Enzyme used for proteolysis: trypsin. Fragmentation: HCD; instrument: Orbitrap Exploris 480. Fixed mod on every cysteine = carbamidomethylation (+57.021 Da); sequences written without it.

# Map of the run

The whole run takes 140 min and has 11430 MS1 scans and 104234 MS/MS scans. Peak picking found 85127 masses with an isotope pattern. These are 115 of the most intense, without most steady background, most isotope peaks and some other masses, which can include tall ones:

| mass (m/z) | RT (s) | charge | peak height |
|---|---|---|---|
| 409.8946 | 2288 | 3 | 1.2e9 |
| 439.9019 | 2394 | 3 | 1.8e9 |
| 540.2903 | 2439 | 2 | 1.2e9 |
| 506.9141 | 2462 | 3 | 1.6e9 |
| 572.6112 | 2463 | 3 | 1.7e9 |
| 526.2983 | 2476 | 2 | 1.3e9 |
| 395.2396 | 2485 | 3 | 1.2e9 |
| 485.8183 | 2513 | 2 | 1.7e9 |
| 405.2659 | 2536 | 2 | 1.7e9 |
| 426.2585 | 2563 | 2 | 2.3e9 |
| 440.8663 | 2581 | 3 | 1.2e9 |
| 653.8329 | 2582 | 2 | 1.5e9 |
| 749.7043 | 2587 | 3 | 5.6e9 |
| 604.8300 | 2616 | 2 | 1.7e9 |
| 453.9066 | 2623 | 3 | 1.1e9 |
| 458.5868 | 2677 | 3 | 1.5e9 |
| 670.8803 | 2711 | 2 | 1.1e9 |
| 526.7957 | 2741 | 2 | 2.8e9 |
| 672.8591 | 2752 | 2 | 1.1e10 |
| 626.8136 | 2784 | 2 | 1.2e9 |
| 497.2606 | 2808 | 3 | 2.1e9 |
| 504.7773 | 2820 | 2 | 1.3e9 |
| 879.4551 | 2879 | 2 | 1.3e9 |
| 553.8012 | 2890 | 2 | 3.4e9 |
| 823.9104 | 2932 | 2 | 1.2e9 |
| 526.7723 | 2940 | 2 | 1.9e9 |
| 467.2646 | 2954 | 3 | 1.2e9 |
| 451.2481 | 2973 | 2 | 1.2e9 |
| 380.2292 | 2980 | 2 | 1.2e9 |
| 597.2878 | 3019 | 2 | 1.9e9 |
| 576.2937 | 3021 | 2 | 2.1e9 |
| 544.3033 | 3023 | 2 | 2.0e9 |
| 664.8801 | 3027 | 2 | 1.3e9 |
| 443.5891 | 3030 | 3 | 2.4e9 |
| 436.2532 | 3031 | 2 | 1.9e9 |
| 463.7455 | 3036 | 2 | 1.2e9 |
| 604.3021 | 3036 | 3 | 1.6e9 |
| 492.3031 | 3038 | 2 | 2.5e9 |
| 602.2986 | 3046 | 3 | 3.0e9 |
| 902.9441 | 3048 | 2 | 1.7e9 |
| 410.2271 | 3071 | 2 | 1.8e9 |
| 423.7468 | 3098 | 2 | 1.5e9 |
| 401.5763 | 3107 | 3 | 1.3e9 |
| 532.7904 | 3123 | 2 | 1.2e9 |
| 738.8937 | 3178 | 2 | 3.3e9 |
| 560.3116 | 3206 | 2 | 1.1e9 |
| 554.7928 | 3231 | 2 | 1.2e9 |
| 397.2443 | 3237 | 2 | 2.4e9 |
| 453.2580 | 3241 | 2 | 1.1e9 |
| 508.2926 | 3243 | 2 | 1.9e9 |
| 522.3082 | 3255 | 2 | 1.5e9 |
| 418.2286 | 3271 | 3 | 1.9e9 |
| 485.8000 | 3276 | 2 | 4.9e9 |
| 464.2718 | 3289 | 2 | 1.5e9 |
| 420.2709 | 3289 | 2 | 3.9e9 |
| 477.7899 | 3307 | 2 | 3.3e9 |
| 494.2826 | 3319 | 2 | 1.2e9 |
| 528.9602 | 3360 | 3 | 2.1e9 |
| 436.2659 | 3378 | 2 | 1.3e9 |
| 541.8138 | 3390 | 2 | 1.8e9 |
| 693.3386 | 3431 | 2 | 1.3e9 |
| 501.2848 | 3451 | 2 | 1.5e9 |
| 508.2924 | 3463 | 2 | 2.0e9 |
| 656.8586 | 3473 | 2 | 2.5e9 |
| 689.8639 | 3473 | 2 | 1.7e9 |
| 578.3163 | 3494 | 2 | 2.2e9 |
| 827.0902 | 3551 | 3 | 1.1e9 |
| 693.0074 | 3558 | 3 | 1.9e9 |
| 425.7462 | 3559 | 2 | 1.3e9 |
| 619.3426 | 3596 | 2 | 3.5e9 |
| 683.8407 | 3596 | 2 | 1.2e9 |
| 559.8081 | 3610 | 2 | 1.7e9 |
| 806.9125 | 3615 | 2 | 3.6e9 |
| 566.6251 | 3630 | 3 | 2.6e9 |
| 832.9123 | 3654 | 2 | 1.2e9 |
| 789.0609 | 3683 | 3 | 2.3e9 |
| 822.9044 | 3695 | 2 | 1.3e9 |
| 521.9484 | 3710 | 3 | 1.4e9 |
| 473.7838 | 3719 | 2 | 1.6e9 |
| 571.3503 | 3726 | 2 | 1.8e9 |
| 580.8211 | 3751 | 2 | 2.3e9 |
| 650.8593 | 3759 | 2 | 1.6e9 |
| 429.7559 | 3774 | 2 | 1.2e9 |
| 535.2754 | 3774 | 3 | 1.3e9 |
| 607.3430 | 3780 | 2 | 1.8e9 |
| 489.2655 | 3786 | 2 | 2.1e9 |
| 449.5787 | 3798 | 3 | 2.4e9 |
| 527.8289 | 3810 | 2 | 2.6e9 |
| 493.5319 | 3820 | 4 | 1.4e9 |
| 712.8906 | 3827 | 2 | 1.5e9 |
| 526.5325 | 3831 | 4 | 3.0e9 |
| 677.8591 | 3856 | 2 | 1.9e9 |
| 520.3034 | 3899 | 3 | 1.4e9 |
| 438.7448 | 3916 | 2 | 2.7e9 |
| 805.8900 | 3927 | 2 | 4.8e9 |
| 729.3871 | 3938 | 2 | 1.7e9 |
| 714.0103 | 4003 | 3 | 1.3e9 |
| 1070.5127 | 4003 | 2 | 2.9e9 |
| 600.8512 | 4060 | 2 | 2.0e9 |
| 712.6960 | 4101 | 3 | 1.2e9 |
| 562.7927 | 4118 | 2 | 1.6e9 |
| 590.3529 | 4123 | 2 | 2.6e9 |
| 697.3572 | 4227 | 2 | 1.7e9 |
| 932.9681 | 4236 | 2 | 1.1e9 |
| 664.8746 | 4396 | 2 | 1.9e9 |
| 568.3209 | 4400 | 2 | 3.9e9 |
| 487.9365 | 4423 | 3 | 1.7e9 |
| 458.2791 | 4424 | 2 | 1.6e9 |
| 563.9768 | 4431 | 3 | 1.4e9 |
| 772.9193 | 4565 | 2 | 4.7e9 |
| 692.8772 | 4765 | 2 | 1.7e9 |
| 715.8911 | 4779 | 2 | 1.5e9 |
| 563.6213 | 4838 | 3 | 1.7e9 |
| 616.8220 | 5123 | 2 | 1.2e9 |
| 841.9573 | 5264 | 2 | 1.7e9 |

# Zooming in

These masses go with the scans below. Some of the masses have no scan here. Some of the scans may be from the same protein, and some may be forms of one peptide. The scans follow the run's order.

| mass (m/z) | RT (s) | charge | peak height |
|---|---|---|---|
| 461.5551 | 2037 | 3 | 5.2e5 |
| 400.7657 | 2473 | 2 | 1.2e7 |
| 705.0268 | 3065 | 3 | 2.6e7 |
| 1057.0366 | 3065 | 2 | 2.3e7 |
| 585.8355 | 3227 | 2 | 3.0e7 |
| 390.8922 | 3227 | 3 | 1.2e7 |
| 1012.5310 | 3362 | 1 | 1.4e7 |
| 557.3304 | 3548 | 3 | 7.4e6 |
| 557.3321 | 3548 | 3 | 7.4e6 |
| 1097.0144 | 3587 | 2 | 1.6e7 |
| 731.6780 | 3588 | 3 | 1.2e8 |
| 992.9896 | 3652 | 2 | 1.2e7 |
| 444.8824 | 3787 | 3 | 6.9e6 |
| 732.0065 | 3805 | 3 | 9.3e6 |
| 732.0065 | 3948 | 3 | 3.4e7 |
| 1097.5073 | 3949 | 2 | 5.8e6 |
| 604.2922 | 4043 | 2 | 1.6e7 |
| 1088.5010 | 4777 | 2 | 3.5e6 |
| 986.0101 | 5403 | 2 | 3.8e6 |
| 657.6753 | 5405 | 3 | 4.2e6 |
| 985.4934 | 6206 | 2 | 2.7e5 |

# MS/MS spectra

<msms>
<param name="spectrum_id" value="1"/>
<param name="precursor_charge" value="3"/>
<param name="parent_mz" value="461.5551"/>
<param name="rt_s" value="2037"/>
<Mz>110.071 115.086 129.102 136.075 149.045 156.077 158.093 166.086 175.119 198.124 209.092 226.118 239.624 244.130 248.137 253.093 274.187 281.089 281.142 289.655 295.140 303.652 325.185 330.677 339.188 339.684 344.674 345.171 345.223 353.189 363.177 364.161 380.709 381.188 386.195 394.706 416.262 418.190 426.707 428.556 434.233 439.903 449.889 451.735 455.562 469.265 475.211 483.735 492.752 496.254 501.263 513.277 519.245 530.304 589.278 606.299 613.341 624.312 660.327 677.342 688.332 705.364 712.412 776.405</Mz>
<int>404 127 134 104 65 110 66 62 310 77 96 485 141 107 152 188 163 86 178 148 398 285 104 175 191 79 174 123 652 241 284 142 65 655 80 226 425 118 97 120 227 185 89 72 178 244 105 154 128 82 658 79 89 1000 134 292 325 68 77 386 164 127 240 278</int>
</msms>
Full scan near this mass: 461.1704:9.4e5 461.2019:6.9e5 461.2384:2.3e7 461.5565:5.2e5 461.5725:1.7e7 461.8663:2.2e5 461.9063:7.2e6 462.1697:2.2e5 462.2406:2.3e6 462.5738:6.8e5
Candidate sequences:
- EDHPQVM[Oxidation]NAAVR (0.99)
What each peak is: 175.119 -> y1 +R; 274.187 -> y2 +V; 345.223 -> y3 +A; 416.262 -> y4 +A; 530.304 -> y5 +N; 677.342 -> y6 +M[Oxidation]; 776.405 -> y7 +V; 501.263 -> y9++ +PQ; 158.093 -> y1-NH3; 513.277 -> y5-NH3; 613.341 -> y6-CH4SO; 712.412 -> y7-CH4SO; 469.265 -> y9-CH4SO++; 492.752 -> y9-NH3++; 325.185 -> internal PQV; 363.177 -> internal HPQ; 110.071 -> immonium H

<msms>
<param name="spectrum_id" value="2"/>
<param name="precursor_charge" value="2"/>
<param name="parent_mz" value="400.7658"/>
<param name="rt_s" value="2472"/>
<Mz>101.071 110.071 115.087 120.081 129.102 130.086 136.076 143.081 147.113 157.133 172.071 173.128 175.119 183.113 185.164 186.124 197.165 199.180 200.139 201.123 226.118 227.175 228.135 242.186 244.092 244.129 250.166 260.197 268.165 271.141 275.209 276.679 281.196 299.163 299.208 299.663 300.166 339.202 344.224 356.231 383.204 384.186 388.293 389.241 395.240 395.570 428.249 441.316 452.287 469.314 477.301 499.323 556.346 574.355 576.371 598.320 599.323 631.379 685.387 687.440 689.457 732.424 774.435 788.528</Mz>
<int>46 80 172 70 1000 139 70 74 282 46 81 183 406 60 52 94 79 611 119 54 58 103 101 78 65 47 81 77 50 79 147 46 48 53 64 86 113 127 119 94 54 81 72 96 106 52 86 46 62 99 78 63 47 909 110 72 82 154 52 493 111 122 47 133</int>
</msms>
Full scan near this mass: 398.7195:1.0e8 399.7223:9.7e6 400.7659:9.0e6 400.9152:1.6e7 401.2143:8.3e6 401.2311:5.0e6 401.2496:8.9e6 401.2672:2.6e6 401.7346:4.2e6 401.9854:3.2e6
Candidate sequences:
- LLGKEIK (0.35)
- ILGKELK (0.35)
- something else (0.30)
What each peak is (best match): 147.113 -> y1 +K; 260.197 -> y2 +I; 389.241 -> y3 +E; 574.355 -> y5 +GK; 687.440 -> y6 +L; 344.224 -> y6++; 227.175 -> b2 +LL; 129.102 -> y1-H2O; 130.086 -> y1-NH3; 242.186 -> y2-H2O; 499.323 -> y4-H2O; 250.166 -> y4-H2O++; 556.346 -> y5-H2O; 199.180 -> a2; 299.208 -> internal LGK; 428.249 -> internal LGKE

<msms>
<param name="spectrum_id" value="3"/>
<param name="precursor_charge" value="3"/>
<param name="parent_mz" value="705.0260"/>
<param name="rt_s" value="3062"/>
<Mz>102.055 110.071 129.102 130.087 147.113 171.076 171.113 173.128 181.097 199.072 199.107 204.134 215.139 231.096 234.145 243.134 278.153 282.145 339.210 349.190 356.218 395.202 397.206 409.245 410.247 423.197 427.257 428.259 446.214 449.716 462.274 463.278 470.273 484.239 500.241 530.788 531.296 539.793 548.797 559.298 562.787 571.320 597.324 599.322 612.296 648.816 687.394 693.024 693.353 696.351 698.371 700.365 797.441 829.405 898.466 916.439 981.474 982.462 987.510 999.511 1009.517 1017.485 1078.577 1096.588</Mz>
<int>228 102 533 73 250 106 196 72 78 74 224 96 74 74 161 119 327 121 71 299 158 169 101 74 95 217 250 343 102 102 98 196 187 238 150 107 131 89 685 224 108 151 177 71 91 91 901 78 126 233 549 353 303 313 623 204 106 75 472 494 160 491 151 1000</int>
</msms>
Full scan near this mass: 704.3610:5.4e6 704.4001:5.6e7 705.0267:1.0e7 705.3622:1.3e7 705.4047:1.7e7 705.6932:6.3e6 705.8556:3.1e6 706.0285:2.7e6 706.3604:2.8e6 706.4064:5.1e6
Candidate sequences:
- KQNVTEESTPTTVTLSYSK (0.99)
What each peak is: 147.113 -> y1 +K; 234.145 -> y2 +S; 397.206 -> y3 +Y; 199.107 -> y3++; 484.239 -> y4 +S; 597.324 -> y5 +L; 698.371 -> y6 +T; 797.441 -> y7 +V; 1096.588 -> y10 +PTT; 548.797 -> y10++; 599.322 -> y11++ +T; 470.273 -> b4; 571.320 -> b5 +T; 700.365 -> b6 +E; 829.405 -> b7 +E; 916.439 -> b8 +S; 1017.485 -> b9 +T; 129.102 -> y1-H2O; 130.087 -> y1-NH3; 1078.577 -> y10-H2O; 539.793 -> y10-H2O++; 449.716 -> b8-H2O++; 500.241 -> b9-H2O++; 215.139 -> internal TL; 231.096 -> internal TE; 102.055 -> immonium E

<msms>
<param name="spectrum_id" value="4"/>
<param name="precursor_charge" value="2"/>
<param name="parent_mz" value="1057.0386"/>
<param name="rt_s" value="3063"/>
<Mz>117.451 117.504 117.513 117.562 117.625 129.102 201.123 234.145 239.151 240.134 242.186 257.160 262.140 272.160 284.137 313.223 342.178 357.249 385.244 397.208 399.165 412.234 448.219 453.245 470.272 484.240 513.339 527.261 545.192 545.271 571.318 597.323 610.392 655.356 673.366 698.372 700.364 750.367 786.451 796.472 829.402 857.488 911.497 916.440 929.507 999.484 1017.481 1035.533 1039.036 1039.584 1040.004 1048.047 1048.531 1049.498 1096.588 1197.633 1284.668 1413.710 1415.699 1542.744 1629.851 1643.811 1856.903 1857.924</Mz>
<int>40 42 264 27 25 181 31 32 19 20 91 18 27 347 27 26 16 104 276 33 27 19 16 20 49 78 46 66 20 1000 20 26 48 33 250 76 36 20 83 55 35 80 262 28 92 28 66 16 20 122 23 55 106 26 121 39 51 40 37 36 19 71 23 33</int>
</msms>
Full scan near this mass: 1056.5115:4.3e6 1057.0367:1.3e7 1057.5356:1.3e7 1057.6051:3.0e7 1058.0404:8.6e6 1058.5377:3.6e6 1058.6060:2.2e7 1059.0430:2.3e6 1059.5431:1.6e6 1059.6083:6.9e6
Same neutral mass as scan 3, in a different charge state and at about the same time. Shared peaks include that scan's b8, b9, y2, y3, y4, y5, y6 and y10.
Candidate sequences:
- KQNVTEESTPTTVTLSYSK (0.99)
What each peak is: 234.145 -> y2 +SK; 397.208 -> y3 +Y; 484.240 -> y4 +S; 597.323 -> y5 +L; 698.372 -> y6 +T; 1096.588 -> y10; 1197.633 -> y11 +T; 1284.668 -> y12 +S; 1413.710 -> y13 +E; 1542.744 -> y14 +E; 1643.811 -> y15 +T; 1856.903 -> y17 +NV; 257.160 -> b2 +KQ; 470.272 -> b4 +NV; 571.318 -> b5 +T; 700.364 -> b6 +E; 829.402 -> b7 +E; 916.440 -> b8 +S; 1017.481 -> b9 +T; 1415.699 -> b13; 1629.851 -> b15 +TL; 129.102 -> y1-H2O; 239.151 -> b2-H2O; 240.134 -> b2-NH3; 453.245 -> b4-NH3; 999.484 -> b9-H2O; 750.367 -> b14-NH3++; 1048.531 -> precursor-NH3++; 342.178 -> internal QNV

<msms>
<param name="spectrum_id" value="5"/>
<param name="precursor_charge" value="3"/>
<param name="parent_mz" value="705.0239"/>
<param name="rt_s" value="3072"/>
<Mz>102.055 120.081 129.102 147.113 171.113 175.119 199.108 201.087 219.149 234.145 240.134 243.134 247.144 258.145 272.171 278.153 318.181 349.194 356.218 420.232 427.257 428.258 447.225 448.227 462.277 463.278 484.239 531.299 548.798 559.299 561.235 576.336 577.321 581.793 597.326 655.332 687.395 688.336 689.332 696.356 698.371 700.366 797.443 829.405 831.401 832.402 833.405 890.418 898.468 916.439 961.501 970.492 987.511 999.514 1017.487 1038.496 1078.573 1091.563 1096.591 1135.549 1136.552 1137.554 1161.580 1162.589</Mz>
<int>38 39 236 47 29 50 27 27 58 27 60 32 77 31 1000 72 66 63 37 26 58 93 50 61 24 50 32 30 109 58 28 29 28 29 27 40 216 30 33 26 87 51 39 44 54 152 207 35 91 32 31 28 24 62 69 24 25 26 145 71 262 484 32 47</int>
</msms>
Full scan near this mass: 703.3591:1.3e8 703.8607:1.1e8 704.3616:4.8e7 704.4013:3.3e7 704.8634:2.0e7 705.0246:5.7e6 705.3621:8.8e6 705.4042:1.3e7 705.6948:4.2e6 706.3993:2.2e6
The same precursor as scan 3 and at about the same time. The peaks in common include that scan's y2, y3++, y4, y5, y6, y7, y10 and y10++.
Candidate sequences:
- KQNVTEESTPTTVTLSYSK (0.99)
What each peak is: 147.113 -> y1 +K; 234.145 -> y2 +S; 199.108 -> y3++ +Y; 484.239 -> y4 +S; 597.326 -> y5 +L; 698.371 -> y6 +T; 797.443 -> y7 +V; 1096.591 -> y10 +PTT; 548.798 -> y10++; 700.366 -> b6; 829.405 -> b7 +E; 916.439 -> b8 +S; 1017.487 -> b9 +T; 129.102 -> y1-H2O; 1078.573 -> y10-H2O; 240.134 -> b2-NH3; 120.081 -> b2-H2O++; 102.055 -> immonium E

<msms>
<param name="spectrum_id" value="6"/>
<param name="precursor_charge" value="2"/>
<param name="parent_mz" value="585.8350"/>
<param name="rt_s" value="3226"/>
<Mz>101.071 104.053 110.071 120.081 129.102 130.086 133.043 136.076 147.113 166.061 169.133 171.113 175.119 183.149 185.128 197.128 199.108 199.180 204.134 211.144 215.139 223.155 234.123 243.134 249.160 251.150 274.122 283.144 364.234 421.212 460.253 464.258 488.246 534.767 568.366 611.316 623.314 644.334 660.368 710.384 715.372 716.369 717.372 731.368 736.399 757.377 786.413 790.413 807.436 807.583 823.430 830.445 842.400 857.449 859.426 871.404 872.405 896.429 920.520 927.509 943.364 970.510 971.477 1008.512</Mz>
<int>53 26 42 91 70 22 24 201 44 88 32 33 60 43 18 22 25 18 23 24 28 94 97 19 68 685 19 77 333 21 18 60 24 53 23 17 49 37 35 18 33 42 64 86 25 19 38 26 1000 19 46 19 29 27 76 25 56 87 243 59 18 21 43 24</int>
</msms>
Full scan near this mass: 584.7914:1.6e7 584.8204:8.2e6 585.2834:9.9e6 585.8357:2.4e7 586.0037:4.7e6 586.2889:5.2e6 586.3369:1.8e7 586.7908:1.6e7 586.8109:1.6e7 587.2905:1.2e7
Candidate sequences:
- LHIPVYTTAR (0.99)
What each peak is: 175.119 -> y1 +R; 611.316 -> y5; 710.384 -> y6 +V; 807.436 -> y7 +P; 920.520 -> y8 +I; 251.150 -> b2 +LH; 364.234 -> b3 +I; 790.413 -> y7-NH3; 223.155 -> a2; 169.133 -> internal PV-CO; 183.149 -> internal IP-CO; 197.128 -> internal PV; 211.144 -> internal IP; 110.071 -> immonium H; 136.076 -> immonium Y
Likely co-fragmented peptide: LAMAAAGVPTDR, charge 2, m/z 586.81; its peaks: 185.128 -> b2; 488.246 -> y4; 644.334 -> y6; 715.372 -> y7; 786.413 -> y8; 857.449 -> y9

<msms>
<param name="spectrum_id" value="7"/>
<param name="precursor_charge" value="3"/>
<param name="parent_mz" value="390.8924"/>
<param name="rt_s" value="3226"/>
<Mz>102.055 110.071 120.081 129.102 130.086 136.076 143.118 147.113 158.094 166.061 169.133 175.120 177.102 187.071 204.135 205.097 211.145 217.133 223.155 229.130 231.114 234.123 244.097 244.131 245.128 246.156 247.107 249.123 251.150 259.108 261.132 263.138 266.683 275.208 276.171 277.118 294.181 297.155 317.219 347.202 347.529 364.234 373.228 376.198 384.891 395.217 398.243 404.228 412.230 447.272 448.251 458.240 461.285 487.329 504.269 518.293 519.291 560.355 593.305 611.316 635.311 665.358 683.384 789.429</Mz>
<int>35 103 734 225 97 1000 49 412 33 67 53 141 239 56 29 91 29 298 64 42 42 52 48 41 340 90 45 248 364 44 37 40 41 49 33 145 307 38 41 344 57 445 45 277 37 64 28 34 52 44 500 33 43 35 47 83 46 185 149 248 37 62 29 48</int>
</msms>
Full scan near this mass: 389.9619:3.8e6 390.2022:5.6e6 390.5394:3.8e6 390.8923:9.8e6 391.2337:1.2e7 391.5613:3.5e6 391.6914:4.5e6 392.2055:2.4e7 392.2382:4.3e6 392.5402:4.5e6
The same neutral mass as scan 6, at another charge and at about the same time. Shared peaks include that scan's b2, b3, y1 and y5.
Candidate sequences:
- LHIPVYTTAR (0.99)
What each peak is: 175.120 -> y1 +R; 246.156 -> y2 +A; 347.202 -> y3 +T; 448.251 -> y4 +T; 611.316 -> y5 +Y; 251.150 -> b2 +LH; 364.234 -> b3 +I; 461.285 -> b4 +P; 560.355 -> b5 +V; 158.094 -> y1-NH3; 229.130 -> y2-NH3; 593.305 -> y5-H2O; 297.155 -> y5-H2O++; 789.429 -> y7-H2O; 395.217 -> y7-H2O++; 223.155 -> a2; 384.891 -> precursor-H2O+++; 211.145 -> internal IP; 263.138 -> internal VY; 447.272 -> internal HIPV; 110.071 -> immonium H; 136.076 -> immonium Y

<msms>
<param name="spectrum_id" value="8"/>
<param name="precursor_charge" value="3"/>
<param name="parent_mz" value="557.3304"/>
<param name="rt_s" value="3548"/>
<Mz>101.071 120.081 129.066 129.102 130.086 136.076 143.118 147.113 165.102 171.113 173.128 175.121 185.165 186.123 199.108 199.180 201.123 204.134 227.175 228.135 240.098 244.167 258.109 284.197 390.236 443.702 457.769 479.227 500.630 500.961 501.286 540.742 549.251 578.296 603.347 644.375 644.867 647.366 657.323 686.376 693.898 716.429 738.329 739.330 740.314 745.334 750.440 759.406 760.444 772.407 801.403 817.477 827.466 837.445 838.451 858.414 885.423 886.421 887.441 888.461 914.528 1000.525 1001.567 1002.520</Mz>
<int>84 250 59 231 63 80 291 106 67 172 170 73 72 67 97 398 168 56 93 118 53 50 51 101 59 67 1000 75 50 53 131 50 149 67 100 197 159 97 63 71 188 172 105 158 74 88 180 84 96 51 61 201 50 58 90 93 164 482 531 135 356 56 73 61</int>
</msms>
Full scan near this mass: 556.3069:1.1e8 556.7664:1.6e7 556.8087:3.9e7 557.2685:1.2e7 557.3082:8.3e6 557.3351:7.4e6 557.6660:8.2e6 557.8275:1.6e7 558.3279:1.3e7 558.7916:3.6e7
Candidate sequences:
- GILVGKDVQLCALKR (0.95)
What each peak is: 175.121 -> y1 +R; 647.366 -> y5; 760.444 -> y6 +L; 693.898 -> y12++; 750.440 -> y13++ +L; 500.630 -> y13+++; 171.113 -> b2 +GI; 284.197 -> b3 +L; 143.118 -> a2; 101.071 -> immonium Q; 500.961 -> y13+++ iso1
Likely co-fragmented peptide: ISPTLNVSVGK, charge 2, m/z 557.83; its peaks: 147.113 -> y1; 201.123 -> b2; 204.134 -> y2; 390.236 -> y4; 603.347 -> y6; 716.429 -> y7; 817.477 -> y8; 914.528 -> y9; 1001.567 -> y10

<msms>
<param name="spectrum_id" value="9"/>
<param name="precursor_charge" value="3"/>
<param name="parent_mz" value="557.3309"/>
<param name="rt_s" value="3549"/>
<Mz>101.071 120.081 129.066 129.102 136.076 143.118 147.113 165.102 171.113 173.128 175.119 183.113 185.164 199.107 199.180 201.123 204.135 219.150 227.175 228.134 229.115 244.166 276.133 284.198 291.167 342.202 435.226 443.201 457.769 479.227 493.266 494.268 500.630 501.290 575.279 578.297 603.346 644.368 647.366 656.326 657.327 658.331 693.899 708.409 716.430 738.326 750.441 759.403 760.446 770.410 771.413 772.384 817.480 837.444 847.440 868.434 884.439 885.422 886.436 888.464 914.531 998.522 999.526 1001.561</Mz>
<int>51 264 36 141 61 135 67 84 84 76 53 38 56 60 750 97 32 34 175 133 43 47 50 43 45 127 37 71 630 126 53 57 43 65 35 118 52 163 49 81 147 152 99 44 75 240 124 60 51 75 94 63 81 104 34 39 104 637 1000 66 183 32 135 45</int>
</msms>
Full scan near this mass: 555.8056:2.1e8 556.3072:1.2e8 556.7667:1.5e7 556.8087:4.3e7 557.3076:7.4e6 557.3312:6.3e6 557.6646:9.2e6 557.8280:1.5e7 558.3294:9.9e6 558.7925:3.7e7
Same precursor as scan 8 and at about the same time. Shared peaks include scan 8's b2, b3, y1, y5, y6, y12++, y13++ and y13+++.
Candidate sequences:
- GILVGKDVQLCALKR (0.90)
What each peak is: 175.119 -> y1 +R; 647.366 -> y5; 760.446 -> y6 +L; 644.368 -> y11++; 693.899 -> y12++ +V; 750.441 -> y13++ +L; 500.630 -> y13+++; 171.113 -> b2 +GI; 284.198 -> b3 +L; 143.118 -> a2; 101.071 -> immonium Q
Likely co-fragmented peptide: ISPTLNVSVGK, charge 2, m/z 557.83; its peaks: 147.113 -> y1; 201.123 -> b2; 204.135 -> y2; 603.346 -> y6; 716.430 -> y7; 817.480 -> y8; 914.531 -> y9; 1001.561 -> y10

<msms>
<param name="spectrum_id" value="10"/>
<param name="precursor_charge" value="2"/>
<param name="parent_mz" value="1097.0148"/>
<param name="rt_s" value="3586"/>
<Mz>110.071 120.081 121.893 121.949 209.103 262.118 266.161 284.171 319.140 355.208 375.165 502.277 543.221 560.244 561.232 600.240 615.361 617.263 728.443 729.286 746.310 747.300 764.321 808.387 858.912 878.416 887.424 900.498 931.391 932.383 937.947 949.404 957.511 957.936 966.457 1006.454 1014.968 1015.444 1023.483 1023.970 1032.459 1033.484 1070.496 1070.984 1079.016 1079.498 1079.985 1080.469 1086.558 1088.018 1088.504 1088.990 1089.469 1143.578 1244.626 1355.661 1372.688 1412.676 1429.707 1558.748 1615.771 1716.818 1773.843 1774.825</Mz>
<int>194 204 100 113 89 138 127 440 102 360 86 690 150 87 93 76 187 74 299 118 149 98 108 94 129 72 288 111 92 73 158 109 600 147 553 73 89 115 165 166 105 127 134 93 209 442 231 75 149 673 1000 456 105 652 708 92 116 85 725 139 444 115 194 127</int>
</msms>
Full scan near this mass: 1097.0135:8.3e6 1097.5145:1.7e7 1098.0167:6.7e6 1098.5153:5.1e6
Candidate sequences:
- FNGTGTGEGQTGEGGDLIFAHK (0.99)
What each peak is: 284.171 -> y2 +HK; 355.208 -> y3 +A; 502.277 -> y4 +F; 615.361 -> y5 +I; 728.443 -> y6 +L; 900.498 -> y8 +GD; 957.511 -> y9 +G; 1086.558 -> y10 +E; 1143.578 -> y11 +G; 1244.626 -> y12 +T; 1372.688 -> y13 +Q; 1429.707 -> y14 +G; 1558.748 -> y15 +E; 1615.771 -> y16 +G; 808.387 -> y16++; 1716.818 -> y17 +T; 858.912 -> y17++; 1773.843 -> y18 +G; 887.424 -> y18++; 937.947 -> y19++ +T; 966.457 -> y20++ +G; 1023.483 -> y21++ +N; 262.118 -> b2 +FN; 319.140 -> b3 +G; 764.321 -> b8; 949.404 -> b10 +GQ; 1023.970 -> b21++; 266.161 -> y2-H2O; 1355.661 -> y13-NH3; 1412.676 -> y14-NH3; 878.416 -> y18-H2O++; 957.936 -> y20-NH3++; 560.244 -> b6-H2O; 561.232 -> b6-NH3; 617.263 -> b7-H2O; 746.310 -> b8-H2O; 747.300 -> b8-NH3; 931.391 -> b10-H2O; 932.383 -> b10-NH3; 1015.444 -> b21-NH3++; 1088.018 -> precursor-H2O++; 1088.504 -> precursor-NH3++; 209.103 -> internal AH; 110.071 -> immonium H; 120.081 -> immonium F

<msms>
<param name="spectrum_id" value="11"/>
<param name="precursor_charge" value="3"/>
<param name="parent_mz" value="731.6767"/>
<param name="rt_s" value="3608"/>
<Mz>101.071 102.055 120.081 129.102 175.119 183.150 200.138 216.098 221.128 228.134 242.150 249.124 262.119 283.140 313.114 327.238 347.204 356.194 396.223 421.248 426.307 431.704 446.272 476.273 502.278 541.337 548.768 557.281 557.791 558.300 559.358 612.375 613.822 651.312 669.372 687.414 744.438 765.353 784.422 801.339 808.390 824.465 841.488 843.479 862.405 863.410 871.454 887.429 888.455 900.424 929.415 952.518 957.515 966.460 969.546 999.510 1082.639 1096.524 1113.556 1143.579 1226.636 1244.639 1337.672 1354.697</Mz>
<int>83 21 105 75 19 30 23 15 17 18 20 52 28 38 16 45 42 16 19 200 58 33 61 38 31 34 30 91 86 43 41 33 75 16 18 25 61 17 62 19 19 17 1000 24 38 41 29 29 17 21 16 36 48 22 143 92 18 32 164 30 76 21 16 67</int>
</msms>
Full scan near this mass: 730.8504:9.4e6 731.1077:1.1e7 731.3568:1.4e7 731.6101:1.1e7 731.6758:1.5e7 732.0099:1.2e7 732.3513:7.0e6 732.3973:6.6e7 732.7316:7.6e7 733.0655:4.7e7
Same neutral mass as scan 10, at another charge and at about the same time. Recurring here: that scan's b2, y4, y9, y11, y12, y16++, y18++ and y20++.
Candidate sequences:
- FNGTGTGEGQTGEGGDLIFAHK (0.90)
What each peak is: 502.278 -> y4; 843.479 -> y7 +DLI; 957.515 -> y9 +GG; 1143.579 -> y11 +GE; 1244.639 -> y12 +T; 808.390 -> y16++; 887.429 -> y18++ +GT; 966.460 -> y20++ +GT; 262.119 -> b2 +FN; 129.102 -> y1-H2O; 101.071 -> immonium Q; 102.055 -> immonium E; 120.081 -> immonium F
Likely co-fragmented peptide: KVVVDAGDSQNLQPGQIVTAR, charge 3, m/z 732.40; its peaks: 175.119 -> y1; 327.238 -> b3; 347.204 -> y3; 426.307 -> b4; 446.272 -> y4; 541.337 -> b5; 559.358 -> y5; 612.375 -> b6; 687.414 -> y6; 744.438 -> y7; 784.422 -> b8; 841.488 -> y8; 871.454 -> b9; 969.546 -> y9; 999.510 -> b10; 1082.639 -> y10; 1113.556 -> b11; 1226.636 -> b12; 1354.697 -> b13

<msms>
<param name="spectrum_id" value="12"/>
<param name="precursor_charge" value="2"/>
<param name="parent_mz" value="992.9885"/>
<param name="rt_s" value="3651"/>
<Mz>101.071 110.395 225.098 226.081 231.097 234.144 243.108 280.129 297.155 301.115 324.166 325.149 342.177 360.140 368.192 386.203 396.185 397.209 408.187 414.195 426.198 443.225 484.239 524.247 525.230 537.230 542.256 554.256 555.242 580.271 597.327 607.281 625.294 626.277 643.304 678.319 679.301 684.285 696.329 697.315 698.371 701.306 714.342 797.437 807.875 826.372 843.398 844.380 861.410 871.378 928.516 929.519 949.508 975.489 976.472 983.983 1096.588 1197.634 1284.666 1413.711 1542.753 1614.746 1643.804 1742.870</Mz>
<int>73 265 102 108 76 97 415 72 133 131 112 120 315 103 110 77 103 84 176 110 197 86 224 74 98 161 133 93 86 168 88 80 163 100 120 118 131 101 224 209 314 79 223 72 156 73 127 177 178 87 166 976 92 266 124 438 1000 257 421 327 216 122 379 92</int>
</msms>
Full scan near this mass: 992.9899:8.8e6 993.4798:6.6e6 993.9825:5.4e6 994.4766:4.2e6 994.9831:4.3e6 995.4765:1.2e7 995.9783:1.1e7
Relative to scan 5, the neutral mass is about 128.09 Da lighter. The peaks in common include that scan's y2, y4, y5, y6, y7 and y10. Shifted by that mass: that scan's b7 to 701.306 (b6 here).
Candidate sequences:
- QNVTEESTPTTVTLSYSK (0.99)
What each peak is: 234.144 -> y2 +SK; 397.209 -> y3 +Y; 484.239 -> y4 +S; 597.327 -> y5 +L; 698.371 -> y6 +T; 797.437 -> y7 +V; 1096.588 -> y10 +PTT; 1197.634 -> y11 +T; 1284.666 -> y12 +S; 1413.711 -> y13 +E; 1542.753 -> y14 +E; 1643.804 -> y15 +T; 1742.870 -> y16 +V; 243.108 -> b2 +QN; 342.177 -> b3 +V; 443.225 -> b4 +T; 701.306 -> b6 +EE; 225.098 -> b2-H2O; 226.081 -> b2-NH3; 324.166 -> b3-H2O; 325.149 -> b3-NH3; 426.198 -> b4-NH3; 554.256 -> b5-H2O; 555.242 -> b5-NH3; 684.285 -> b6-NH3; 871.378 -> b8-H2O; 101.071 -> a1; 983.983 -> precursor-H2O++; 231.097 -> internal TE; 360.140 -> internal TEE

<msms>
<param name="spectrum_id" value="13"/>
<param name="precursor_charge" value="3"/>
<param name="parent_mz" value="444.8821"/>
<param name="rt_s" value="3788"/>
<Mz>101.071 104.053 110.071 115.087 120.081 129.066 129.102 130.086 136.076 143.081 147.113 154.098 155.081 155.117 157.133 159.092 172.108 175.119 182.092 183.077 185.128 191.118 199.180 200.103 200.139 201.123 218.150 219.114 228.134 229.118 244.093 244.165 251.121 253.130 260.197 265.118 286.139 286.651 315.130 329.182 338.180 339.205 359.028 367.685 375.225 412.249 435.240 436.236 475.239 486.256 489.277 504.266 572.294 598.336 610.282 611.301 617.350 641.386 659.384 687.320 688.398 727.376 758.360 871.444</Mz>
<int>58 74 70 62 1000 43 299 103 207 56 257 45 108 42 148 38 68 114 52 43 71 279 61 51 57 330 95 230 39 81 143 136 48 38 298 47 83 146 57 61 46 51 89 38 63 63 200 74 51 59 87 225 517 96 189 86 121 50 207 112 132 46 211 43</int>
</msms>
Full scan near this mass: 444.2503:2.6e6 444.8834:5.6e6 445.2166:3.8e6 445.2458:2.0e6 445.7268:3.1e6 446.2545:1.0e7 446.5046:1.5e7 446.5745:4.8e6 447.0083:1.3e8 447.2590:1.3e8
Candidate sequences: no reliable match

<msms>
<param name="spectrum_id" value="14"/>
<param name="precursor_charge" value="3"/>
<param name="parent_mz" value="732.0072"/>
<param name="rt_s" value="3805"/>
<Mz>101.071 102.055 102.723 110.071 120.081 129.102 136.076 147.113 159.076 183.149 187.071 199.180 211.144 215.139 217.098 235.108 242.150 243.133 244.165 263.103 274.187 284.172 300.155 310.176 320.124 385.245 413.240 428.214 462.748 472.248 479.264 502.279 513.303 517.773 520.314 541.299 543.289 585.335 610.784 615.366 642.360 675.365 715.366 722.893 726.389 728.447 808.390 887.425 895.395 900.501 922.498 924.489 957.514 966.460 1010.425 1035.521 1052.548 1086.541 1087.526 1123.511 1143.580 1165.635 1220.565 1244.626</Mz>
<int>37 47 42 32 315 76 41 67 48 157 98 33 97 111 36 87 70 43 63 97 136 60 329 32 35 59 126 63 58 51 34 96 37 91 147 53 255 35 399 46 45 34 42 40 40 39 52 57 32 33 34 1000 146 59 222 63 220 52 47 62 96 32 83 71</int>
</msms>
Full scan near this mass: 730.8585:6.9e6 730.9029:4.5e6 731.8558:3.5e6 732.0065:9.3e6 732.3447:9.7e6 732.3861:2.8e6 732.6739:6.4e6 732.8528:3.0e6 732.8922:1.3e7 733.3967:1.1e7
Compared with scan 10, this peptide measures about 0.98 Da heavier. The peaks in common include scan 10's y6, y8, y9, y11, y12, y16++, y18++ and y20++. Shifted by that mass: scan 10's b2 to 263.103, b3 to 320.124.
Candidate sequences:
- FN[Deamidated]GTGTGEGQTGEGGDLIFAHK (0.98)
What each peak is: 147.113 -> y1 +K; 284.172 -> y2 +H; 502.279 -> y4 +FA; 615.366 -> y5 +I; 728.447 -> y6 +L; 900.501 -> y8 +GD; 957.514 -> y9 +G; 479.264 -> y9++; 1143.580 -> y11 +GE; 1244.626 -> y12 +T; 715.366 -> y14++ +GQ; 808.390 -> y16++ +GE; 887.425 -> y18++ +GT; 966.460 -> y20++ +GT; 263.103 -> b2 +FN[Deamidated]; 320.124 -> b3 +G; 129.102 -> y1-H2O; 243.133 -> y4-NH3++; 413.240 -> y7-H2O++; 235.108 -> a2; 101.071 -> immonium Q; 102.055 -> immonium E; 110.071 -> immonium H; 120.081 -> immonium F

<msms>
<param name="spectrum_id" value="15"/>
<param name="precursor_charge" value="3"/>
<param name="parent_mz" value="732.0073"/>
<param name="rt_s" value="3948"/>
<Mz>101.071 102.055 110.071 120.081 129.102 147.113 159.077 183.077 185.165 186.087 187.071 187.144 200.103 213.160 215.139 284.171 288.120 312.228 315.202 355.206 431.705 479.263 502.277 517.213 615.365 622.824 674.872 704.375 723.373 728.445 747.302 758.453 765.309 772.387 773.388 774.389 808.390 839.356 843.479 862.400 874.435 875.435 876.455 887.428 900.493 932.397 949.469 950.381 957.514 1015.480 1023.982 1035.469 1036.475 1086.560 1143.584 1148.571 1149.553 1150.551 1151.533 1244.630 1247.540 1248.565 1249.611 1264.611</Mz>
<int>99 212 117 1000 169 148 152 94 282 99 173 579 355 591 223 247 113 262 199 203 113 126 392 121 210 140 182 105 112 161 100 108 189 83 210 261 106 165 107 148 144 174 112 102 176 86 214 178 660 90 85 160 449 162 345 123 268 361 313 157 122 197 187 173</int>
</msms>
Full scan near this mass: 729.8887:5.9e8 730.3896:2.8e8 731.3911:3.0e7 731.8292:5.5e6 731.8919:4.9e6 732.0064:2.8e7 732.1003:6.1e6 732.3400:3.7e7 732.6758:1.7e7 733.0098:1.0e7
The same precursor as scan 14, but 2 min later. Shared peaks include scan 14's y6, y8, y9, y9++, y11, y12, y16++ and y18++.
Candidate sequences:
- FN[Deamidated]GTGTGEGQTGEGGDLIFAHK (0.98)
What each peak is: 147.113 -> y1 +K; 284.171 -> y2 +H; 355.206 -> y3 +A; 502.277 -> y4 +F; 615.365 -> y5 +I; 728.445 -> y6 +L; 843.479 -> y7 +D; 900.493 -> y8 +G; 957.514 -> y9 +G; 479.263 -> y9++; 1086.560 -> y10 +E; 1143.584 -> y11 +G; 1244.630 -> y12 +T; 622.824 -> y12++; 808.390 -> y16++; 887.428 -> y18++ +GT; 1023.982 -> y21++ +N[Deamidated]GT; 765.309 -> b8; 950.381 -> b10 +GQ; 129.102 -> y1-H2O; 747.302 -> b8-H2O; 288.120 -> internal TGE; 101.071 -> immonium Q; 102.055 -> immonium E; 110.071 -> immonium H; 120.081 -> immonium F

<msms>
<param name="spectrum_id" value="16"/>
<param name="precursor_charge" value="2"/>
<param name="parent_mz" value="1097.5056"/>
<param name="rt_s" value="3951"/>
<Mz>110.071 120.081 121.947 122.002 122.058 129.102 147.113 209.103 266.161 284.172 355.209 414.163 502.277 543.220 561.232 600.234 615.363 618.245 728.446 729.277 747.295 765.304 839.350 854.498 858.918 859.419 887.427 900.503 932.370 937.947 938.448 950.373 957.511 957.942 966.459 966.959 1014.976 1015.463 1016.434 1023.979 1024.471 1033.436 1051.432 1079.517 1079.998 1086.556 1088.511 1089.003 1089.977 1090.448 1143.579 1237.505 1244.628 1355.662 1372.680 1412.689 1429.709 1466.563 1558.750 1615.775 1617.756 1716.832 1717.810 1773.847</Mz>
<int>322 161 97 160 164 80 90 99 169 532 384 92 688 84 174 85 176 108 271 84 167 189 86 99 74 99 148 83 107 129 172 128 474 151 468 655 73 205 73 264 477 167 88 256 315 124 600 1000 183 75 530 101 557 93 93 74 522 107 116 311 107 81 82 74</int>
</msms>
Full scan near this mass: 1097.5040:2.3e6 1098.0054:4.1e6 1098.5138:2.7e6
Same neutral mass as scan 14, in a different charge state, but 2 min later. Recurring here: that scan's y5, y6, y8, y9, y11, y12, y18++ and y20++.
Candidate sequences:
- FN[Deamidated]GTGTGEGQTGEGGDLIFAHK (0.98)
What each peak is: 147.113 -> y1 +K; 284.172 -> y2 +H; 355.209 -> y3 +A; 502.277 -> y4 +F; 615.363 -> y5 +I; 728.446 -> y6 +L; 900.503 -> y8 +GD; 957.511 -> y9 +G; 1086.556 -> y10 +E; 1143.579 -> y11 +G; 1244.628 -> y12 +T; 1372.680 -> y13 +Q; 1429.709 -> y14 +G; 1558.750 -> y15 +E; 1615.775 -> y16 +G; 1716.832 -> y17 +T; 858.918 -> y17++; 1773.847 -> y18 +G; 887.427 -> y18++; 937.947 -> y19++ +T; 966.459 -> y20++ +G; 1023.979 -> y21++ +N[Deamidated]; 765.304 -> b8; 950.373 -> b10 +GQ; 1051.432 -> b11 +T; 1237.505 -> b13 +GE; 1466.563 -> b16 +GGD; 129.102 -> y1-H2O; 266.161 -> y2-H2O; 1355.662 -> y13-NH3; 1412.689 -> y14-NH3; 957.942 -> y20-NH3++; 1014.976 -> y21-H2O++; 561.232 -> b6-H2O; 618.245 -> b7-H2O; 747.295 -> b8-H2O; 932.370 -> b10-H2O; 1033.436 -> b11-H2O; 1090.448 -> b12-H2O; 1088.511 -> precursor-H2O++; 1089.003 -> precursor-NH3++; 209.103 -> internal AH; 110.071 -> immonium H; 120.081 -> immonium F; 859.419 -> y17++ iso1; 938.448 -> y19++ iso1; 966.959 -> y20++ iso1

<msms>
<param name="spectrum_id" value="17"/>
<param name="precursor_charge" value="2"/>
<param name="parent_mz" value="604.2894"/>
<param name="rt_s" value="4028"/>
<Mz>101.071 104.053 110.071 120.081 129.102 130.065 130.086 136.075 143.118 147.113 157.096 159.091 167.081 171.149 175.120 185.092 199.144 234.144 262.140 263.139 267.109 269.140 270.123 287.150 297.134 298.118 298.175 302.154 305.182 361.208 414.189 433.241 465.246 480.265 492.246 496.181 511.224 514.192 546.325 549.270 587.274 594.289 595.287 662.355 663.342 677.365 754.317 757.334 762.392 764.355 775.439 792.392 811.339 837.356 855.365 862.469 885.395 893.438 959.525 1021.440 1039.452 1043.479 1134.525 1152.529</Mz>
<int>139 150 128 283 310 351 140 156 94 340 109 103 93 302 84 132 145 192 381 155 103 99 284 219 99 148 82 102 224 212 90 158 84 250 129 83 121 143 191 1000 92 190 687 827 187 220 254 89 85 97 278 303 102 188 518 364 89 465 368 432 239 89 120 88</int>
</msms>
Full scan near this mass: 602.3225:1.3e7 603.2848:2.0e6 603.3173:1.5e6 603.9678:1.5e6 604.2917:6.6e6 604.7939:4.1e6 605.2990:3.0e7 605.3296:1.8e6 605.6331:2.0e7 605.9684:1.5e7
Candidate sequences:
- QWTDMLQASK (0.90)
What each peak is: 147.113 -> y1 +K; 234.144 -> y2 +S; 305.182 -> y3 +A; 433.241 -> y4 +Q; 546.325 -> y5 +L; 677.365 -> y6 +M; 792.392 -> y7 +D; 893.438 -> y8 +T; 129.102 -> y1-H2O; 130.086 -> y1-NH3; 297.134 -> b2-H2O; 298.118 -> b2-NH3; 514.192 -> b4-NH3; 757.334 -> b6-H2O; 885.395 -> b7-H2O; 101.071 -> a1; 287.150 -> a2; 595.287 -> precursor-H2O++; 104.053 -> immonium M; 159.091 -> immonium W

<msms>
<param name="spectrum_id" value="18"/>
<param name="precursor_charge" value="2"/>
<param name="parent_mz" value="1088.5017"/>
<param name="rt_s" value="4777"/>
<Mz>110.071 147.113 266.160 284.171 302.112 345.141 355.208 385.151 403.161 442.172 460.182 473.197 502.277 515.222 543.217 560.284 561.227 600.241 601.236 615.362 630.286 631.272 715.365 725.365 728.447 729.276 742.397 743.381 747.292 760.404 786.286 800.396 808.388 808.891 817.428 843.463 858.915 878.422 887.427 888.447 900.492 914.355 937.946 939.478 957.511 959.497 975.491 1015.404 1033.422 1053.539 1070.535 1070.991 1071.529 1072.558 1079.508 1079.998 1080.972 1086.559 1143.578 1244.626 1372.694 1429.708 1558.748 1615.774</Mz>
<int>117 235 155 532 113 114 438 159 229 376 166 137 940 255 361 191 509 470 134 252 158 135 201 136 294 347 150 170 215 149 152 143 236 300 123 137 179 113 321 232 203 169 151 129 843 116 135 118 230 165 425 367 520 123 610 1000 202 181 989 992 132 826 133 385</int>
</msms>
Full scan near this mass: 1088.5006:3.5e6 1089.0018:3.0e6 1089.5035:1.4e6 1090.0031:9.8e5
Against scan 11, this peptide measures about 17.02 Da lighter. The peaks in common include that scan's y4, y7, y9, y11, y12, y16++ and y18++.
Candidate sequences:
- FN[Ammonia-loss]GTGTGEGQTGEGGDLIFAHK (0.70)
- something else (0.30)
What each peak is: 147.113 -> y1 +K; 284.171 -> y2 +H; 355.208 -> y3 +A; 502.277 -> y4 +F; 615.362 -> y5 +I; 728.447 -> y6 +L; 843.463 -> y7 +D; 900.492 -> y8 +G; 957.511 -> y9 +G; 1086.559 -> y10 +E; 1143.578 -> y11 +G; 1244.626 -> y12 +T; 1372.694 -> y13 +Q; 1429.708 -> y14 +G; 1558.748 -> y15 +E; 1615.774 -> y16 +G; 808.388 -> y16++; 858.915 -> y17++ +T; 887.427 -> y18++ +G; 937.946 -> y19++ +T; 302.112 -> b3 +FN[Ammonia-loss]G; 403.161 -> b4 +T; 460.182 -> b5 +G; 561.227 -> b6 +T; 747.292 -> b8 +GE; 1033.422 -> b11 +GQT; 266.160 -> y2-H2O; 878.422 -> y18-H2O++; 385.151 -> b4-H2O; 442.172 -> b5-H2O; 543.217 -> b6-H2O; 600.241 -> b7-H2O; 729.276 -> b8-H2O; 914.355 -> b10-H2O; 1015.404 -> b11-H2O; 1079.998 -> precursor-NH3++; 345.141 -> internal GTGE; 110.071 -> immonium H; 808.891 -> y16++ iso1

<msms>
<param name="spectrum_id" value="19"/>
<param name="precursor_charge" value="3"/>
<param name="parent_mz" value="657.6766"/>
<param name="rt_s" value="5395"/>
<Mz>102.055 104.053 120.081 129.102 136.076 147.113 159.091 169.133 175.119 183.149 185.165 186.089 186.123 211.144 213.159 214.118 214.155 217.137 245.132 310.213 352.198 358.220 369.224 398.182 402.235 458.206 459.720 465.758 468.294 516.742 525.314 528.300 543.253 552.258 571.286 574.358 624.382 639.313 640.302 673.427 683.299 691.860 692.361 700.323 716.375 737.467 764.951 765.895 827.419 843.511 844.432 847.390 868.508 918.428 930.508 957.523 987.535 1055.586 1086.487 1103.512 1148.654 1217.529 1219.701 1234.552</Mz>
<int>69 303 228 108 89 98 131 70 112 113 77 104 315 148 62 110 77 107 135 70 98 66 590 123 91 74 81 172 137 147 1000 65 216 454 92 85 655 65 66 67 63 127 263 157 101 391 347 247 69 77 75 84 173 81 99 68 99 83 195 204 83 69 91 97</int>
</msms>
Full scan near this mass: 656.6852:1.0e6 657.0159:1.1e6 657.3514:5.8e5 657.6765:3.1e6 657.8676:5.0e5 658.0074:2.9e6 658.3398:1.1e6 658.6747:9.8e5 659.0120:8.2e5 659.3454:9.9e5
Candidate sequences:
- QITNNEFANAMLVGVPPR (0.99)
What each peak is: 175.119 -> y1 +R; 369.224 -> y3 +PP; 468.294 -> y4 +V; 525.314 -> y5 +G; 624.382 -> y6 +V; 737.467 -> y7 +L; 868.508 -> y8 +M; 571.286 -> b5; 700.323 -> b6 +E; 847.390 -> b7 +F; 918.428 -> b8 +A; 1103.512 -> b10 +NA; 1234.552 -> b11 +M; 352.198 -> y3-NH3; 691.860 -> y13-H2O++; 692.361 -> y13-NH3++; 683.299 -> b6-NH3; 1086.487 -> b10-NH3; 1217.529 -> b11-NH3; 214.155 -> a2; 185.165 -> internal LV-CO; 186.089 -> internal AN; 213.159 -> internal LV; 217.137 -> internal ML-CO; 245.132 -> internal ML; 102.055 -> immonium E; 104.053 -> immonium M; 120.081 -> immonium F

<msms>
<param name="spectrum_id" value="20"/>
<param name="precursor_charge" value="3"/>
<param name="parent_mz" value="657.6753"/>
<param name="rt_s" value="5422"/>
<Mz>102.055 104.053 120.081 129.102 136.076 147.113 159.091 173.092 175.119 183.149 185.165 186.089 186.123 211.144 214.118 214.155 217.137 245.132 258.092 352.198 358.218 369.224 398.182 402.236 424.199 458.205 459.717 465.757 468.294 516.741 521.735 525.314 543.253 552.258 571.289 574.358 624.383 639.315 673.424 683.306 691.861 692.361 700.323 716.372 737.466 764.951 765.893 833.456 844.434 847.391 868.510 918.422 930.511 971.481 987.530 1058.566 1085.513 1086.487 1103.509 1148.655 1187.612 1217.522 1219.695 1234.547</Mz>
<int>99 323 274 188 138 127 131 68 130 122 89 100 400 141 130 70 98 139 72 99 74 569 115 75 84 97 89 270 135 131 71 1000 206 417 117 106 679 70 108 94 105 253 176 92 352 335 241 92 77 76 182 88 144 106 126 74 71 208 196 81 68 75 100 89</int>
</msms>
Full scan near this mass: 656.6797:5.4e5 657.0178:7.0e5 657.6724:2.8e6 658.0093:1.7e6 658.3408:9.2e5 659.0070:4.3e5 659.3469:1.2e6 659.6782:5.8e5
The same precursor as scan 19 and at about the same time. Shared peaks include that scan's b11, y1, y3, y4, y5, y6, y7 and y8.
Candidate sequences:
- QITNNEFANAMLVGVPPR (0.99)
What each peak is: 175.119 -> y1 +R; 369.224 -> y3 +PP; 468.294 -> y4 +V; 525.314 -> y5 +G; 624.383 -> y6 +V; 737.466 -> y7 +L; 868.510 -> y8 +M; 571.289 -> b5; 700.323 -> b6 +E; 847.391 -> b7 +F; 918.422 -> b8 +A; 1103.509 -> b10 +NA; 1234.547 -> b11 +M; 352.198 -> y3-NH3; 691.861 -> y13-H2O++; 692.361 -> y13-NH3++; 683.306 -> b6-NH3; 1085.513 -> b10-H2O; 1086.487 -> b10-NH3; 1217.522 -> b11-NH3; 214.155 -> a2; 186.089 -> internal AN; 217.137 -> internal ML-CO; 245.132 -> internal ML; 102.055 -> immonium E; 104.053 -> immonium M; 120.081 -> immonium F

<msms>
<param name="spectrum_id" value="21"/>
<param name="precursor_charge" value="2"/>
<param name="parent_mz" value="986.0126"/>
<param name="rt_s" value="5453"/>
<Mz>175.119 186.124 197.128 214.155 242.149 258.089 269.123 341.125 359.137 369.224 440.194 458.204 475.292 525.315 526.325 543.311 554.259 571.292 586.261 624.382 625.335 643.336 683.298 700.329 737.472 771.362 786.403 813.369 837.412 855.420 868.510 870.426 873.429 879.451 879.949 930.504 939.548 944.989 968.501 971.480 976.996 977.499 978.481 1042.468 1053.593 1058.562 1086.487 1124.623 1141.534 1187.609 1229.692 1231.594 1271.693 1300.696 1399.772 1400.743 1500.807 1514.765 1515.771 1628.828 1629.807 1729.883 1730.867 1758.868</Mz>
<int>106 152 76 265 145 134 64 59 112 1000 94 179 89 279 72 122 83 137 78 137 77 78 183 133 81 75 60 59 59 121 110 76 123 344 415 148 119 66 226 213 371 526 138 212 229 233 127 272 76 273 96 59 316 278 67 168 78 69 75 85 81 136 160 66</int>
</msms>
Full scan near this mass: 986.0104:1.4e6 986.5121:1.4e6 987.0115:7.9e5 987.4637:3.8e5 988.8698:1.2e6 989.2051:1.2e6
Same neutral mass as scan 19, in a different charge state. Recurring here: that scan's b5, b6, y1, y3, y5, y6, y7 and y8.
Candidate sequences:
- QITNNEFANAMLVGVPPR (0.99)
What each peak is: 175.119 -> y1 +R; 369.224 -> y3 +PP; 525.315 -> y5 +GV; 624.382 -> y6 +V; 737.472 -> y7 +L; 868.510 -> y8 +M; 939.548 -> y9 +A; 1053.593 -> y10 +N; 1124.623 -> y11 +A; 1271.693 -> y12 +F; 1400.743 -> y13 +E; 1514.765 -> y14 +N; 1628.828 -> y15 +N; 1729.883 -> y16 +T; 242.149 -> b2 +QI; 571.292 -> b5 +TNN; 700.329 -> b6 +E; 554.259 -> b5-NH3; 683.298 -> b6-NH3; 1086.487 -> b10-NH3; 214.155 -> a2; 976.996 -> precursor-H2O++; 977.499 -> precursor-NH3++; 197.128 -> internal VP; 1515.771 -> y14 iso1

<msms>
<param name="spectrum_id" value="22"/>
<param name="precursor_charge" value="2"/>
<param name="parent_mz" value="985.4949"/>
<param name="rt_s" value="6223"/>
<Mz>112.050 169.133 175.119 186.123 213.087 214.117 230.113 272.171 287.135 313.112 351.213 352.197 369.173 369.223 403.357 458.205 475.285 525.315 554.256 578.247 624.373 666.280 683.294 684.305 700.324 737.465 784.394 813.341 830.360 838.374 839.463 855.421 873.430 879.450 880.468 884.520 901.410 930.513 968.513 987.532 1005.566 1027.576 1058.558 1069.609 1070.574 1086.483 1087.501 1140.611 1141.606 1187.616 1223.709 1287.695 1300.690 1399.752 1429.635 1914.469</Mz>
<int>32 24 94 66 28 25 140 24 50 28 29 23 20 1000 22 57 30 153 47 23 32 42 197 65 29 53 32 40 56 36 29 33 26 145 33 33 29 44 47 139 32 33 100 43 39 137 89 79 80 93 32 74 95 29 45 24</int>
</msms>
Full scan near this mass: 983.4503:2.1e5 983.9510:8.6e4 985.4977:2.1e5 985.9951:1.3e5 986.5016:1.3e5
Compared with scan 20, this peptide measures about 1.03 Da lighter. The peaks in common include scan 20's y1, y3, y5, y6 and y7.
Candidate sequences:
- [Gln->pyro-Glu]-QITNNEFANAM[Oxidation]LVGVPPR (0.99)
What each peak is: 175.119 -> y1 +R; 272.171 -> y2 +P; 369.223 -> y3 +P; 525.315 -> y5 +GV; 624.373 -> y6 +V; 737.465 -> y7 +L; 1140.611 -> y11; 1287.695 -> y12 +F; 873.430 -> y16++; 554.256 -> b5; 683.294 -> b6 +E; 830.360 -> b7 +F; 901.410 -> b8 +A; 1086.483 -> b10 +NA; 351.213 -> y3-H2O; 352.197 -> y3-NH3; 666.280 -> b6-NH3; 813.341 -> b7-NH3; 1141.606 -> y11 iso1

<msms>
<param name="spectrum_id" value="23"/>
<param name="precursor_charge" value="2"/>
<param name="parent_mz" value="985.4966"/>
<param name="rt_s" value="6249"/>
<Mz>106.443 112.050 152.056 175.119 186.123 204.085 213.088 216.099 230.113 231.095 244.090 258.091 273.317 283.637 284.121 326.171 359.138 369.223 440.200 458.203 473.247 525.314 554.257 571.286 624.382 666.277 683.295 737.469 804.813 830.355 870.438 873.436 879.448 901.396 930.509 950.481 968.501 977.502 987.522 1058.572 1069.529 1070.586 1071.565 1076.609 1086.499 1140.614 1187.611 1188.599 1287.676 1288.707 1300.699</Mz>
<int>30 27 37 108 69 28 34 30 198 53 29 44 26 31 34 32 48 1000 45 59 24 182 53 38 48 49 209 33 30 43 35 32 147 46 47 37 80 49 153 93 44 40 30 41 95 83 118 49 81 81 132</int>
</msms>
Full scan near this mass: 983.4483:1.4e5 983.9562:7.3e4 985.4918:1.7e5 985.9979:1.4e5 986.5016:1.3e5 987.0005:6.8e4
The same precursor as scan 22 and at about the same time. Shared peaks include that scan's y1, y3, y5, y6, y7, y11, y12 and y16++.
Candidate sequences:
- [Gln->pyro-Glu]-QITNNEFANAM[Oxidation]LVGVPPR (0.99)
What each peak is: 175.119 -> y1 +R; 369.223 -> y3 +PP; 525.314 -> y5 +GV; 624.382 -> y6 +V; 737.469 -> y7 +L; 1140.614 -> y11; 1287.676 -> y12 +F; 873.436 -> y16++; 326.171 -> b3 +[Gln->pyro-Glu]-QIT; 554.257 -> b5 +NN; 683.295 -> b6 +E; 830.355 -> b7 +F; 901.396 -> b8 +A; 1086.499 -> b10 +NA; 666.277 -> b6-NH3; 216.099 -> internal TN; 244.090 -> internal NE

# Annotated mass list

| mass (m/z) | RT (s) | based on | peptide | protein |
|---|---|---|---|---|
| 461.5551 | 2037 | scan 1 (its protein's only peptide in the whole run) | EDHPQVM[Oxidation]NAAVR | ntpB (rests on one peptide) |
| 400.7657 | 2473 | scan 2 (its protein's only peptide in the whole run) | LLGKEIK (only a guess) | Gfo/Idh/MocA family oxidoreductase (A0AAW4ZFL2), if the peptide is right (rests on one peptide) |
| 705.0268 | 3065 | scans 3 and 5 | KQNVTEESTPTTVTLSYSK | DUF1080 domain-containing protein (A0A3E4KVZ5) |
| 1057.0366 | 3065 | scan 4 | KQNVTEESTPTTVTLSYSK | DUF1080 domain-containing protein (A0A3E4KVZ5) |
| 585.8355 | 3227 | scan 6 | LHIPVYTTAR | MBL fold metallo-hydrolase (A0A3E4IP42) |
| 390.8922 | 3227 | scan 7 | LHIPVYTTAR | MBL fold metallo-hydrolase (A0A3E4IP42) |
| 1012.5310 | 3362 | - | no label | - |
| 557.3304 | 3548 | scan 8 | GILVGKDVQLCALKR | MBL fold metallo-hydrolase (A0A3E4IP42) |
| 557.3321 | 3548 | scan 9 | GILVGKDVQLCALKR | MBL fold metallo-hydrolase (A0A3E4IP42) |
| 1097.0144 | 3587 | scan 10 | FNGTGTGEGQTGEGGDLIFAHK | DUF1080 domain-containing protein (A0A3E4KVZ5) |
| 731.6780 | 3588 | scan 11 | FNGTGTGEGQTGEGGDLIFAHK | DUF1080 domain-containing protein (A0A3E4KVZ5) |
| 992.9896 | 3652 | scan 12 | QNVTEESTPTTVTLSYSK | DUF1080 domain-containing protein (A0A3E4KVZ5) |
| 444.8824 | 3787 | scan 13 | no label | - |
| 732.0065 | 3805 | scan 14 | FN[Deamidated]GTGTGEGQTGEGGDLIFAHK | DUF1080 domain-containing protein (A0A3E4KVZ5) |
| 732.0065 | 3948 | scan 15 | FN[Deamidated]GTGTGEGQTGEGGDLIFAHK | DUF1080 domain-containing protein (A0A3E4KVZ5) |
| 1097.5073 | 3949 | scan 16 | FN[Deamidated]GTGTGEGQTGEGGDLIFAHK | DUF1080 domain-containing protein (A0A3E4KVZ5) |
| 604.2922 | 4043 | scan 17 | QWTDMLQASK | DUF1080 domain-containing protein (A0A3E4KVZ5) |
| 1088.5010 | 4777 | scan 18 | FN[Ammonia-loss]GTGTGEGQTGEGGDLIFAHK (uncertain) | DUF1080 domain-containing protein (A0A3E4KVZ5), if the peptide is right |
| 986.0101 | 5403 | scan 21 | QITNNEFANAMLVGVPPR | Gfo/Idh/MocA family oxidoreductase (A0A3E4I3W4) |
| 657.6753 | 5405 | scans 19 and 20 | QITNNEFANAMLVGVPPR | Gfo/Idh/MocA family oxidoreductase (A0A3E4I3W4) |
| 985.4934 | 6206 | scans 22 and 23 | [Gln->pyro-Glu]-QITNNEFANAM[Oxidation]LVGVPPR | Gfo/Idh/MocA family oxidoreductase (A0A3E4I3W4) |

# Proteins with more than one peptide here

- Scans 3, 4, 5, 10, 11, 12, 14, 15, 16 and 17: 4 peptides of DUF1080 domain-containing protein (DWX27_16210, A0A3E4KVZ5, Bacteroides intestinalis). These scans cover residues 26-44, 96-117 and 236-245 of its 290 residues. Scan 18 may belong here too.
- Scans 6, 7, 8 and 9: 2 peptides of MBL fold metallo-hydrolase (DWZ32_00230, A0A3E4IP42, Bacteroides intestinalis). These scans cover residues 74-83 and 243-257 of its 267 residues.